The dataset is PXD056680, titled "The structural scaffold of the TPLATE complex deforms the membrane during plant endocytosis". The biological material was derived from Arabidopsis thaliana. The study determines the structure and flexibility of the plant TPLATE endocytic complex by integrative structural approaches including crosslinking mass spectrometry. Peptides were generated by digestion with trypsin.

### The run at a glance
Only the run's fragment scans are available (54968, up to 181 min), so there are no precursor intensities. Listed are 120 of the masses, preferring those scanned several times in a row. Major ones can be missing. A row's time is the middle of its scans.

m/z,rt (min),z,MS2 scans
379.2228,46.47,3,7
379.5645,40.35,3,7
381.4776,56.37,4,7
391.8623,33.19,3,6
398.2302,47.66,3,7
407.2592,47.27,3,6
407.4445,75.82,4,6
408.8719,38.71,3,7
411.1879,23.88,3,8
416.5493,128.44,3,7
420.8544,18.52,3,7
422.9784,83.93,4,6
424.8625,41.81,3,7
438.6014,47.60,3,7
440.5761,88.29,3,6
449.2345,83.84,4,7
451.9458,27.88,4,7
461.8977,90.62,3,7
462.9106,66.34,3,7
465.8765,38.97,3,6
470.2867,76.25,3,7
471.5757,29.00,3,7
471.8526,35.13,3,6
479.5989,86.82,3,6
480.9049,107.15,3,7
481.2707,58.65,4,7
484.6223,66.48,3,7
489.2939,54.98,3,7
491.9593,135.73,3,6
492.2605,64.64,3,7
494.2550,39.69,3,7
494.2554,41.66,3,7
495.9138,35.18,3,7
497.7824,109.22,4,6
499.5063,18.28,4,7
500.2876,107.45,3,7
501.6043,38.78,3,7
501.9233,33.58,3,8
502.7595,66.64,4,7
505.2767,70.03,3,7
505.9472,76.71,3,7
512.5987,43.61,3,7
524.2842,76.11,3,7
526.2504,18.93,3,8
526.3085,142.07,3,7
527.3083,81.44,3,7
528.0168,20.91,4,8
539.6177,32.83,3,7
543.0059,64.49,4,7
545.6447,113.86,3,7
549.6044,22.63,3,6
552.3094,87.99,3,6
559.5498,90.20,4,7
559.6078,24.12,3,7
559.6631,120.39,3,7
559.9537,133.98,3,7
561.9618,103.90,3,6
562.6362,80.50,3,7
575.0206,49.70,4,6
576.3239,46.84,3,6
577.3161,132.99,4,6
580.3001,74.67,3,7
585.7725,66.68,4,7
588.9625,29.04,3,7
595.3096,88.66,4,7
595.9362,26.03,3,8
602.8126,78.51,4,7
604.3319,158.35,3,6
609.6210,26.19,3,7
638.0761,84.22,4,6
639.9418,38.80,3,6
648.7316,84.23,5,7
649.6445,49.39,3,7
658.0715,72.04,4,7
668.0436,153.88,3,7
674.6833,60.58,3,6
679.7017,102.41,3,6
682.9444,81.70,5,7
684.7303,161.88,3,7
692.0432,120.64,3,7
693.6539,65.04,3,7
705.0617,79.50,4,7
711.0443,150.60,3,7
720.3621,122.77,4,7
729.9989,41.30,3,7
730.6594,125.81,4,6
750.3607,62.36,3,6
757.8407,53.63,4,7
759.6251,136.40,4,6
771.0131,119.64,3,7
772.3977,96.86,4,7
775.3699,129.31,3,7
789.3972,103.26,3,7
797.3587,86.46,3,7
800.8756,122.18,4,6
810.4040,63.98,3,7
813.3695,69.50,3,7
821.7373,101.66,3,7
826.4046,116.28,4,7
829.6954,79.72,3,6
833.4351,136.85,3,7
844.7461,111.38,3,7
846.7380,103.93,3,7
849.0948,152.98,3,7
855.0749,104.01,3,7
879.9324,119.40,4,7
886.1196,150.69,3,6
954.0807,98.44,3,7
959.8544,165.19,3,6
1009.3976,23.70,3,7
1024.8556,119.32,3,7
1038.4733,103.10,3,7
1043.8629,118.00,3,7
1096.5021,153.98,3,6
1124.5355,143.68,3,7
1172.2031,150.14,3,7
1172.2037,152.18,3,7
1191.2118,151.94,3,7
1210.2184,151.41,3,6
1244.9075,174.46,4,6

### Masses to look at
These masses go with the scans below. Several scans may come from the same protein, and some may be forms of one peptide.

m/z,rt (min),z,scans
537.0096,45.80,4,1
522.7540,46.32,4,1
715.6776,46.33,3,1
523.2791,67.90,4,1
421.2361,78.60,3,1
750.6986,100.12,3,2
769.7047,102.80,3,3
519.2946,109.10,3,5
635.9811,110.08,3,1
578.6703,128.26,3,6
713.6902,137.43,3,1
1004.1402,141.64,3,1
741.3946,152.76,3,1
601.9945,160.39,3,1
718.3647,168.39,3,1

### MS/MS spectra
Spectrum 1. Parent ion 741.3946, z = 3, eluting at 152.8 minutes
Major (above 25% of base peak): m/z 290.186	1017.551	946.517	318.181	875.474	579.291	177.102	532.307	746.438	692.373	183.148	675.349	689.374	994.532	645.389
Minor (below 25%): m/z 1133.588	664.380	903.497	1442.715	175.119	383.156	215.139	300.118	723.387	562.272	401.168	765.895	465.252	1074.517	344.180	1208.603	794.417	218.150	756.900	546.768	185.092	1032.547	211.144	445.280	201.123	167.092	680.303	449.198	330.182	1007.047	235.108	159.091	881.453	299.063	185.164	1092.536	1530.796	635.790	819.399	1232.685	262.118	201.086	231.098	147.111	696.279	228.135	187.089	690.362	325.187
Interpreted peaks:
147.111  y1
177.102  a1
183.148  internal LP-CO
185.092  internal PS
201.086  internal AE
201.123  y2-NH3
211.144  internal LP
215.139  internal TL
218.150  y2
228.135  internal NL
231.098  internal ET
262.118  internal FGG
290.186  a2
300.118  internal PSD
318.181  b2
325.187  internal GGLP
344.180  internal ETI
401.168  internal PSDT
445.280  y4
465.252  b3
532.307  y5
579.291  b5
645.389  y6
664.380  a6
692.373  b6
746.438  y7
756.900  y15-H2O 2+
765.895  y15 2+
875.474  y8
946.517  y9
1017.551  y10
1074.517  b10-H2O
1092.536  b10
1530.796  y15
Best candidate: (cam)-FLFGGLPSDTLAAETISNLAK (confidence 60%)
Protein: Protein PAT1 homolog 1 (PAT1H1, F4J077), if the peptide is right

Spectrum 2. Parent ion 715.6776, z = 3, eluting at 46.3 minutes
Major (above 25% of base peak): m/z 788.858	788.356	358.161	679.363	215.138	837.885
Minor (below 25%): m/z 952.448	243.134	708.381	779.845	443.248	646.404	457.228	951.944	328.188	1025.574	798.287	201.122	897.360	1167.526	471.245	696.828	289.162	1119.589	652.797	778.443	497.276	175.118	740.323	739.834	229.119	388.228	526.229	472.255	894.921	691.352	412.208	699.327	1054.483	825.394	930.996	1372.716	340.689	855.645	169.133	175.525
Interpreted peaks:
175.118  y1
201.122  internal DI-CO
215.138  a2
229.119  internal DI
243.134  b2
289.162  y2
328.188  internal DIV
358.161  b3
388.228  y3
443.248  a4
457.228  internal EDIV
471.245  b4
652.797  y10 2+
679.363  y5
739.834  y12 2+
778.443  y6
779.845  y13-NH3 2+
788.356  y13 2+
788.858  y13 2+ iso1
837.885  y14 2+
951.944  y16 2+
952.448  y16 2+ iso1
1167.526  y9
Best candidate: LEDIVPSSHNC(cam)DVPH(cam)VNR (confidence 75%)
Protein: Eukaryotic translation initiation factor 5A-2 (ELF5A-2, Q93VP3) (or a close relative), if the peptide is right

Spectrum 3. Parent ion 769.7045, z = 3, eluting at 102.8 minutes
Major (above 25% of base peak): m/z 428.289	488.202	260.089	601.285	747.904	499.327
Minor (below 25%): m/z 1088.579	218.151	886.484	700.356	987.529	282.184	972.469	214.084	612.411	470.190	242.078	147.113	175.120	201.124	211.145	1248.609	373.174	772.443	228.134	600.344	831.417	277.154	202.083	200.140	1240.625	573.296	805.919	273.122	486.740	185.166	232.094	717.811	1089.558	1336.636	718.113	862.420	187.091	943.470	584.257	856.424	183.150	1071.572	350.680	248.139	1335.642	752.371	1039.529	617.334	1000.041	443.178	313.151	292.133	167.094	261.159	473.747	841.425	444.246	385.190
Interpreted peaks:
147.113  y1
183.150  internal PL-CO
200.140  y2-H2O
201.124  y2-NH3
202.083  internal SN
211.145  internal PL
218.151  y2
232.094  a2
242.078  b2-H2O
260.089  b2
273.122  internal SNA
282.184  internal LAP
373.174  b3
428.289  y4
470.190  b4-H2O
488.202  b4
499.327  y5
601.285  b5
612.411  y6
700.356  b6
772.443  y7
886.484  y8
972.469  b9
987.529  y9
1088.579  y10
1248.609  y11
1335.642  y12
1336.636  y12 iso1
Best candidate: (cam)-SDLDIVSNASC(cam)TTNC(cam)LAPLAK (confidence 70%)
Protein: Glyceraldehyde-3-phosphate dehydrogenase GAPC1, cytosolic (GAPC1, P25858) (or a close relative), if the peptide is right

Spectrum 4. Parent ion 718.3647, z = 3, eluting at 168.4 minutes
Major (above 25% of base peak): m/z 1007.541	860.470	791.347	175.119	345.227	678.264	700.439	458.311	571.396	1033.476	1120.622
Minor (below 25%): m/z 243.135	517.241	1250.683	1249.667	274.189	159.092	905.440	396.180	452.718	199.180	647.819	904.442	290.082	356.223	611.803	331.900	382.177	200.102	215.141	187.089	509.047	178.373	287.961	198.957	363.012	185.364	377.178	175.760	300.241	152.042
Interpreted peaks:
175.119  y1
200.102  internal AQ
215.141  internal EI-CO
243.135  internal EI
274.189  y2
290.082  internal C(cam)E
345.227  y3
356.223  internal EIL
458.311  y4
571.396  y5
678.264  b6
700.439  y6
791.347  b7
860.470  y7
1007.541  y8
1033.476  b9
1120.622  y9
1249.667  y10
Best candidate: M(ox)MAAQEILELFC(cam)ELIAVR (confidence 75%); or MM(ox)AAQEILELFC(cam)ELIAVR (confidence 25%)
The site of the modification is ambiguous.
Protein: Regulator of Vps4 activity in the MVB pathway protein (AN1_LOCUS3453, A0A654EF48)

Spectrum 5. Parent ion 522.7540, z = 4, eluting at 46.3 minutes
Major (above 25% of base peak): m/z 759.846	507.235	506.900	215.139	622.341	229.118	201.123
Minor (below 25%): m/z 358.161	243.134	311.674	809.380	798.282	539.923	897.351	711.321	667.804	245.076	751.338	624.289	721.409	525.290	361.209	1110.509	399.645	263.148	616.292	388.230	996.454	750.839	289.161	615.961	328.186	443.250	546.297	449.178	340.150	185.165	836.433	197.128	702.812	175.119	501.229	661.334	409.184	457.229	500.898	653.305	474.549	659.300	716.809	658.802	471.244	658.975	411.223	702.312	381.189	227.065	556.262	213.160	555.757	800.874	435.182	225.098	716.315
Interpreted peaks:
175.119  y1
185.165  internal IV-CO
197.128  internal VP
201.123  internal DI-CO
213.160  internal IV
215.139  a2
225.098  internal SH
227.065  internal ED-H2O
229.118  internal DI
243.134  b2
245.076  internal ED
263.148  y4 2+
289.161  y2
311.674  y5 2+
328.186  internal DIV
340.150  b3-H2O
358.161  b3
361.209  y6 2+
388.230  y3
409.184  internal PSSH
443.250  a4
457.229  internal EDIV
471.244  b4
474.549  y12 3+
506.900  y13 3+
507.235  y13 3+ iso1
525.290  y4
539.923  y14 3+
555.757  y9 2+
556.262  y9 2+ iso1
615.961  y16 3+
616.292  y16 3+ iso1
622.341  y5
624.289  y10 2+
658.802  y11-H2O 2+
658.975  y17 3+
659.300  y11-H2O 2+ iso1
667.804  y11 2+
702.312  y12-H2O 2+
702.812  y12-NH3 2+
711.321  y12 2+
721.409  y6
750.839  y13-H2O 2+
751.338  y13-NH3 2+
759.846  y13 2+
800.874  y14-NH3 2+
809.380  y14 2+
836.433  y7
1110.509  y9
Best candidate: LEDIVPSSHNC(cam)DVPHVNR (confidence 99%)
Protein: Eukaryotic translation initiation factor 5A-2 (ELF5A-2, Q93VP3) (or a close relative)

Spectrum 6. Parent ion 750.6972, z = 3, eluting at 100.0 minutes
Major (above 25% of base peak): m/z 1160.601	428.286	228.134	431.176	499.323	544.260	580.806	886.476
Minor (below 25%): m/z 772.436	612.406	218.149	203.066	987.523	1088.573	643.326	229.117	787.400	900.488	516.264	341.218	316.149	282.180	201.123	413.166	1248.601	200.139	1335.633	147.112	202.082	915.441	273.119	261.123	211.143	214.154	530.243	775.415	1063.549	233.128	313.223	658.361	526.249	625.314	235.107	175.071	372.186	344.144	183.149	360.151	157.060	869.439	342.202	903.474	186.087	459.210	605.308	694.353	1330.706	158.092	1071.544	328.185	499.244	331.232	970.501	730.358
Interpreted peaks:
147.112  y1
158.092  internal NA-CO
175.071  a2
183.149  internal PL-CO
186.087  internal NA
200.139  y2-H2O
201.123  y2-NH3
202.082  internal SN
203.066  b2
211.143  internal PL
218.149  y2
229.117  internal DL
273.119  internal SNA
282.180  internal LAP
313.223  y3-H2O
316.149  b3
328.185  internal DIV
331.232  y3
342.202  internal LDI
344.144  internal DLD
360.151  internal SNAS
372.186  internal VSNA
413.166  b4-H2O
428.286  y4
431.176  b4
499.323  y5
516.264  a5
526.249  b5-H2O
544.260  b5
612.406  y6
625.314  b6-H2O
643.326  b6
730.358  b7
772.436  y7
886.476  y8
915.441  b9
970.501  y9-NH3
987.523  y9
1071.544  y10-NH3
1088.573  y10
1248.601  y11
1335.633  y12
Best candidate: SDLDIVSNASC(cam)TTNC(cam)LAPLAK (confidence 99%)
Protein: Glyceraldehyde-3-phosphate dehydrogenase GAPC1, cytosolic (GAPC1, P25858) (or a close relative)

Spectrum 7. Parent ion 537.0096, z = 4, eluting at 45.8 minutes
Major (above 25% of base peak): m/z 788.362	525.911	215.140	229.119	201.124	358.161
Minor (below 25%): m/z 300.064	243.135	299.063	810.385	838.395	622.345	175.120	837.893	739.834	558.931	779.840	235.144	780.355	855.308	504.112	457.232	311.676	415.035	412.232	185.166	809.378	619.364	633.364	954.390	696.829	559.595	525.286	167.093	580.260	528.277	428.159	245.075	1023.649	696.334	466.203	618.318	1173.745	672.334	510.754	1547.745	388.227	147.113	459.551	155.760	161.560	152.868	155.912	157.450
Relative to scan 5, the neutral mass is about 57.02 Da heavier. Recurring here: that scan's b2, b3, y1, y3, y4, y5 and y5 2+. Shifted by that mass, divided by the ion's charge: scan 5's y12 2+ to 739.834, y13 2+ to 788.362, y13 3+ to 525.911, y14 2+ to 837.893, y14 3+ to 558.931.
Interpreted peaks:
175.120  y1
201.124  internal DI-CO
215.140  a2
229.119  internal DI
243.135  b2
245.075  internal ED
311.676  y5 2+
358.161  b3
388.227  y3
457.232  internal EDIV
466.203  internal PSSH(cam)
525.286  y4
525.911  y13 3+
558.931  y14 3+
622.345  y5
739.834  y12 2+
779.840  y13-NH3 2+
788.362  y13 2+
837.893  y14 2+
838.395  y14 2+ iso1
Best candidate: LEDIVPSSH(cam)NC(cam)DVPHVNR (confidence 60%); or LEDIVPSSHNC(cam)D(cam)VPHVNR (confidence 5%)
The site of the modification is ambiguous.
Protein: Eukaryotic translation initiation factor 5A-2 (ELF5A-2, Q93VP3) (or a close relative), if the peptide is right

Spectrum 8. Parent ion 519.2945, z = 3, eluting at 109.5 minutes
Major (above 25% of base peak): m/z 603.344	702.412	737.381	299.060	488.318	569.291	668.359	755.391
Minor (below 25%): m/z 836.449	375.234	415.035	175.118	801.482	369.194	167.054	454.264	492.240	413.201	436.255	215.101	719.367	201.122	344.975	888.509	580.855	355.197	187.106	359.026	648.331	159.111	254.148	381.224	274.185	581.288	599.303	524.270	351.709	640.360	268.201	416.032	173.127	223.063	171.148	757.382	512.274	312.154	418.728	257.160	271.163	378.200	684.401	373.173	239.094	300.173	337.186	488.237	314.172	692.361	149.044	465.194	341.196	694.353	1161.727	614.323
Interpreted peaks:
159.111  internal VS-CO
173.127  internal TV-CO
175.118  y1
187.106  internal VS
201.122  internal TV
215.101  internal VD
254.148  b2
257.160  y2-NH3
274.185  y2
314.172  internal VDV
337.186  b3-H2O
351.709  y6 2+
355.197  b3
375.234  y3
413.201  internal PTVD
436.255  b4-H2O
454.264  b4
488.318  y4
569.291  b5
599.303  internal PTVDVS
603.344  y5
640.360  a6
668.359  b6
684.401  y6-H2O
702.412  y6
737.381  b7-H2O
755.391  b7
801.482  y7
836.449  b8-H2O
888.509  y8
Best candidate: (cam)-VPTVDVSVVDLTVR (confidence 75%)
Protein: Glyceraldehyde-3-phosphate dehydrogenase GAPC1, cytosolic (GAPC1, P25858) (or a close relative), if the peptide is right

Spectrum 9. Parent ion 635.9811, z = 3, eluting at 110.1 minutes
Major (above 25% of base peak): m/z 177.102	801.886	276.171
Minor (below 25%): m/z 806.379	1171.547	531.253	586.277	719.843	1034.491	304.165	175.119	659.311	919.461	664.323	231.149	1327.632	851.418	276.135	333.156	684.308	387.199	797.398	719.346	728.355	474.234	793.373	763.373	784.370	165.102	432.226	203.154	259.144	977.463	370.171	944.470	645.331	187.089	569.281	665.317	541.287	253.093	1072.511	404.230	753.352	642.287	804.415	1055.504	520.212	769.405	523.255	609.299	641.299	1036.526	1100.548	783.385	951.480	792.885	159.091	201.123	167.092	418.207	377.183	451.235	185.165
Interpreted peaks:
175.119  y1
177.102  a1
253.093  internal HD
276.135  internal FQ
276.171  a2
304.165  b2
333.156  internal FQG
370.171  y3-NH3
387.199  y3
432.226  internal VFQG
451.235  b3
474.234  y4
531.253  y5
586.277  y10 2+
641.299  y6-H2O
642.287  y6-NH3
659.311  y6
664.323  y12 2+
719.346  y13-H2O 2+
719.843  y13-NH3 2+
728.355  y13 2+
792.885  y14-H2O 2+
793.373  y14-NH3 2+
801.886  y14 2+
806.379  y7
851.418  y15 2+
919.461  y8
1034.491  y9
1100.548  b9
1171.547  y10
1327.632  y12
Best candidate: (cam)-FVFQGVHDIFQGSPDR (confidence 80%)
Protein: CobW C-terminal domain-containing protein (At1g80480, A0A654ESB2), if the peptide is right

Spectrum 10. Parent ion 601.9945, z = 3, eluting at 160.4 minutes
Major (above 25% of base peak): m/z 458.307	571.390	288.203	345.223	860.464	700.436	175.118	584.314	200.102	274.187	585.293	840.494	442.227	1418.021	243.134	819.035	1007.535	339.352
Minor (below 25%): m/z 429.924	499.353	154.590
Interpreted peaks:
175.118  y1
200.102  b2
243.134  internal EI
274.187  y2
345.223  y3
442.227  b4
458.307  y4
571.390  y5
700.436  y6
860.464  y7
1007.535  y8
Best candidate: AQEILELFC(cam)ELIAVR (confidence 99%)
Protein: Regulator of Vps4 activity in the MVB pathway protein (AN1_LOCUS3453, A0A654EF48)

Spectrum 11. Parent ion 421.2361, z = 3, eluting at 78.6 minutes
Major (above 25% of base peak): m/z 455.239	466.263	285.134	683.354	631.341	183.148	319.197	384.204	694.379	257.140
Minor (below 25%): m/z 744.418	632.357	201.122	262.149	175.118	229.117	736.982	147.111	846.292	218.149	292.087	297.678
Interpreted peaks:
147.111  y1
201.122  y2-NH3
218.149  y2
229.117  internal ID
257.140  a2
285.134  b2
319.197  y3
384.204  b3
455.239  b4
466.263  y4
683.354  b6
694.379  y6
Best candidate: HFVAIDIFTAK (confidence 99%)
Protein: Eukaryotic translation initiation factor 5A-2 (ELF5A-2, Q93VP3)

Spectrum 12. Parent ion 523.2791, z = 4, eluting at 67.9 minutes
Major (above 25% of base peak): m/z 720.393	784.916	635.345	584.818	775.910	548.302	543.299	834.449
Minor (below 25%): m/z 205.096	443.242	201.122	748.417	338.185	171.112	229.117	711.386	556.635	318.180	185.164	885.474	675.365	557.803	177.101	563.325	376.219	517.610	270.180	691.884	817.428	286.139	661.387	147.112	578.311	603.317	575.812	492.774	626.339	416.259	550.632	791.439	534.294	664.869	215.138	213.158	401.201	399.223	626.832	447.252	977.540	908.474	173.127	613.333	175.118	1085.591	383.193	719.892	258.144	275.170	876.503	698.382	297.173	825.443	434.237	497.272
Interpreted peaks:
147.112  y1
177.101  a2
205.096  b2
258.144  y2-NH3
270.180  internal GIV
275.170  y2
286.139  internal VEG
318.180  b3
376.219  y3
399.223  internal GIVE
434.237  y8-H2O 2+
443.242  y8 2+
447.252  y4
492.774  y9 2+
534.294  y10-H2O 2+
543.299  y10 2+
548.302  y5
584.818  y11-H2O 2+
603.317  b6
661.387  y6
698.382  b7-H2O
748.417  y7
885.474  y8
908.474  b17 2+
1085.591  y10
Best candidate: FGIVEGLM(cam)TTVHSITATQK (confidence 55%); or FGIVE(cam)GLMTTVHSITATQK (confidence 15%)
The site of the modification is ambiguous.
Protein: Glyceraldehyde-3-phosphate dehydrogenase GAPC1, cytosolic (GAPC1, P25858) (or a close relative), if the peptide is right

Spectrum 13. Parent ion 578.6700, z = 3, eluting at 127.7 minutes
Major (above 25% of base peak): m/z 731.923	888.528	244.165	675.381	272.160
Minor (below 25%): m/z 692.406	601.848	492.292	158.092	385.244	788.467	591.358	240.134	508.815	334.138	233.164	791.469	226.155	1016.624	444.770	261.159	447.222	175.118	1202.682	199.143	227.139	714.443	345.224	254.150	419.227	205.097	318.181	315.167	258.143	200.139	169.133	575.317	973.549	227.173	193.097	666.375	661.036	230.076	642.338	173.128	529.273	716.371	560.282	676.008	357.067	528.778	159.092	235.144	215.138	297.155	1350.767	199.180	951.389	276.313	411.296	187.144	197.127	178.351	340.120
Interpreted peaks:
158.092  y1-NH3
169.133  internal PV-CO
175.118  y1
197.127  internal PV
199.180  internal LL-CO
205.097  internal FG
226.155  internal KP
227.173  internal LL
233.164  internal LF-CO
240.134  internal EK-H2O
244.165  a2
254.150  b2-H2O
258.143  internal EK
261.159  internal LF
272.160  b2
297.155  internal GEK-H2O
315.167  internal GEK
318.181  internal LFG
334.138  internal FGE
345.224  y3
385.244  b3
444.770  y8 2+
447.222  internal LFGE
492.292  y4
508.815  y9 2+
591.358  y5
601.848  y11 2+
666.375  y12-H2O 2+
675.381  y12 2+
692.406  y6
731.923  y13 2+
788.467  y14 2+
791.469  y7
888.528  y8
1016.624  y9
1202.682  y11
Best candidate: (cam)-TLLFGEKPVTVFGIR (confidence 90%)
Protein: Glyceraldehyde-3-phosphate dehydrogenase GAPC1, cytosolic (GAPC1, P25858) (or a close relative)

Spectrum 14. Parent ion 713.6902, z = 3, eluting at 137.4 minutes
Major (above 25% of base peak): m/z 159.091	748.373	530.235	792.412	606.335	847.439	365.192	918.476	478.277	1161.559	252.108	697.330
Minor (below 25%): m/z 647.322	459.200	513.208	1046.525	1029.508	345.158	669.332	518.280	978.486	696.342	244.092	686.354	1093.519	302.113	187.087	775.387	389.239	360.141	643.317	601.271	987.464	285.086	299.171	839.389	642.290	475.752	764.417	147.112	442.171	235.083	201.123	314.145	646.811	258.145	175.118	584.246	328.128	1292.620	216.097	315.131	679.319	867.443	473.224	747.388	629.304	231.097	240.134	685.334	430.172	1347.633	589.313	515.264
Interpreted peaks:
147.112  y1
159.091  W immonium
201.123  internal VT
216.097  internal DQ-CO
231.097  internal TE
235.083  b2-NH3
244.092  internal DQ
252.108  b2
258.145  y2-H2O
299.171  internal QAV
302.113  internal WD
315.131  internal DQA
360.141  internal TEE
365.192  b3
389.239  y3
430.172  internal WDQ
473.224  internal TEEL
478.277  b4
518.280  y4
589.313  b5-NH3
606.335  b5
646.811  b10 2+
647.322  y5
696.342  b11 2+
748.373  y6
764.417  a6
775.387  b6-NH3
792.412  b6
847.439  y7
918.476  y8
978.486  b7
1029.508  y9-NH3
1046.525  y9
1093.519  b8
1161.559  y10
1292.620  b10
1347.633  y11
Best candidate: NHLIQWWDQAVTEELEK (confidence 99%)
Protein: T23E23.9 (Q9LRA1)

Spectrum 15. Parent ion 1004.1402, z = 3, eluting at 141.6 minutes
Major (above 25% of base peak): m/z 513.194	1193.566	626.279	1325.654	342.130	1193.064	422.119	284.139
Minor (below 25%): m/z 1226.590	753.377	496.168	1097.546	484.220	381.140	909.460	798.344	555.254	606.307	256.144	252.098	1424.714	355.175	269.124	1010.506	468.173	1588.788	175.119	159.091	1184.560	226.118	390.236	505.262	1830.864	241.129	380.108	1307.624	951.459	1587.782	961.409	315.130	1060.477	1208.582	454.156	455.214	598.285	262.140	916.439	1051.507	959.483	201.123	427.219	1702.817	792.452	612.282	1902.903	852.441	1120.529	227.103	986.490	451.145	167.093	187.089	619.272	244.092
Interpreted peaks:
159.091  W immonium
227.103  internal PE
241.129  a2
244.092  internal GAD
252.098  b2-NH3
256.144  internal PW-CO
262.140  y2
269.124  b2
284.139  internal PW
315.130  internal AGAD
342.130  internal PED
355.175  internal PWA
381.140  b3-NH3
390.236  y3
455.214  internal PEDI
484.220  internal PWAE
496.168  b4-NH3
505.262  y4
513.194  b4
555.254  internal PWAEA
598.285  a5
606.307  y5
626.279  b5
753.377  y6
852.441  y7
909.460  y8
951.459  y18 2+
1010.506  y9
1051.507  y20 2+
1097.546  y10
1184.560  y22-NH3 2+
1193.064  y22 2+
1193.566  y22 2+ iso1
1208.582  y11-H2O
1226.590  y11
1325.654  y12
1424.714  y13
1587.782  y14
1588.788  y14 iso1
1702.817  y15
1830.864  y17
Best candidate: (cam)-NPEDIPWAEAGADYVVESTGVFTDKDK (confidence 65%)
Protein: Glyceraldehyde-3-phosphate dehydrogenase GAPC1, cytosolic (GAPC1, P25858), if the peptide is right

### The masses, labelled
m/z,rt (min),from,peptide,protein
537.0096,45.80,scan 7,LEDIVPSSH(cam)NC(cam)DVPHVNR (uncertain),"ELF5A-2 (or a close relative), if the peptide is right"
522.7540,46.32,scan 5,LEDIVPSSHNC(cam)DVPHVNR,ELF5A-2 (or a close relative)
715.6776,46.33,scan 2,LEDIVPSSHNC(cam)DVPH(cam)VNR (uncertain),"ELF5A-2 (or a close relative), if the peptide is right"
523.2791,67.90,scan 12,FGIVEGLM(cam)TTVHSITATQK (uncertain),"GAPC1 (or a close relative), if the peptide is right"
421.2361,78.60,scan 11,HFVAIDIFTAK,ELF5A-2
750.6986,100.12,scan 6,SDLDIVSNASC(cam)TTNC(cam)LAPLAK,GAPC1 (or a close relative)
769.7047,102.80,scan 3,(cam)-SDLDIVSNASC(cam)TTNC(cam)LAPLAK (uncertain),"GAPC1 (or a close relative), if the peptide is right"
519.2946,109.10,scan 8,(cam)-VPTVDVSVVDLTVR (uncertain),"GAPC1 (or a close relative), if the peptide is right"
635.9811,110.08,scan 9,(cam)-FVFQGVHDIFQGSPDR (uncertain),"CobW C-terminal domain-containing protein (A0A654ESB2), if the peptide is right"
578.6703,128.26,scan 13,(cam)-TLLFGEKPVTVFGIR,GAPC1 (or a close relative)
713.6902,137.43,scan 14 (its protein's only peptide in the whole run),NHLIQWWDQAVTEELEK,T23E23.9 (Q9LRA1) (rests on one peptide)
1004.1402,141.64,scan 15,(cam)-NPEDIPWAEAGADYVVESTGVFTDKDK (uncertain),"GAPC1, if the peptide is right"
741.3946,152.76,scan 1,(cam)-FLFGGLPSDTLAAETISNLAK (uncertain),"PAT1H1, if the peptide is right"
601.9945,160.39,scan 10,AQEILELFC(cam)ELIAVR,Regulator of Vps4 activity in the MVB pathway protein (A0A654EF48)
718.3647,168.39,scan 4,M(ox)MAAQEILELFC(cam)ELIAVR (site uncertain),Regulator of Vps4 activity in the MVB pathway protein (A0A654EF48)

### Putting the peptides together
- Scans 4 and 10: 2 peptides of Regulator of Vps4 activity in the MVB pathway protein (AN1_LOCUS3453, A0A654EF48). These scans cover residues 71-88 of its 619 residues.
- Scans 5 and 11: 2 peptides of Eukaryotic translation initiation factor 5A-2 (ELF5A-2, Q93VP3). These scans cover residues 58-68 and 70-87 of its 159 residues. 1 of the peptides could also come from a close relative. Scans 2 and 7 may belong here too.
- Scans 6 and 13: 2 peptides of Glyceraldehyde-3-phosphate dehydrogenase GAPC1, cytosolic (GAPC1, P25858). These scans cover residues 70-84 and 146-166 of its 338 residues. Each could also come from a close relative. Scans 3, 8, 12 and 15 may belong here too.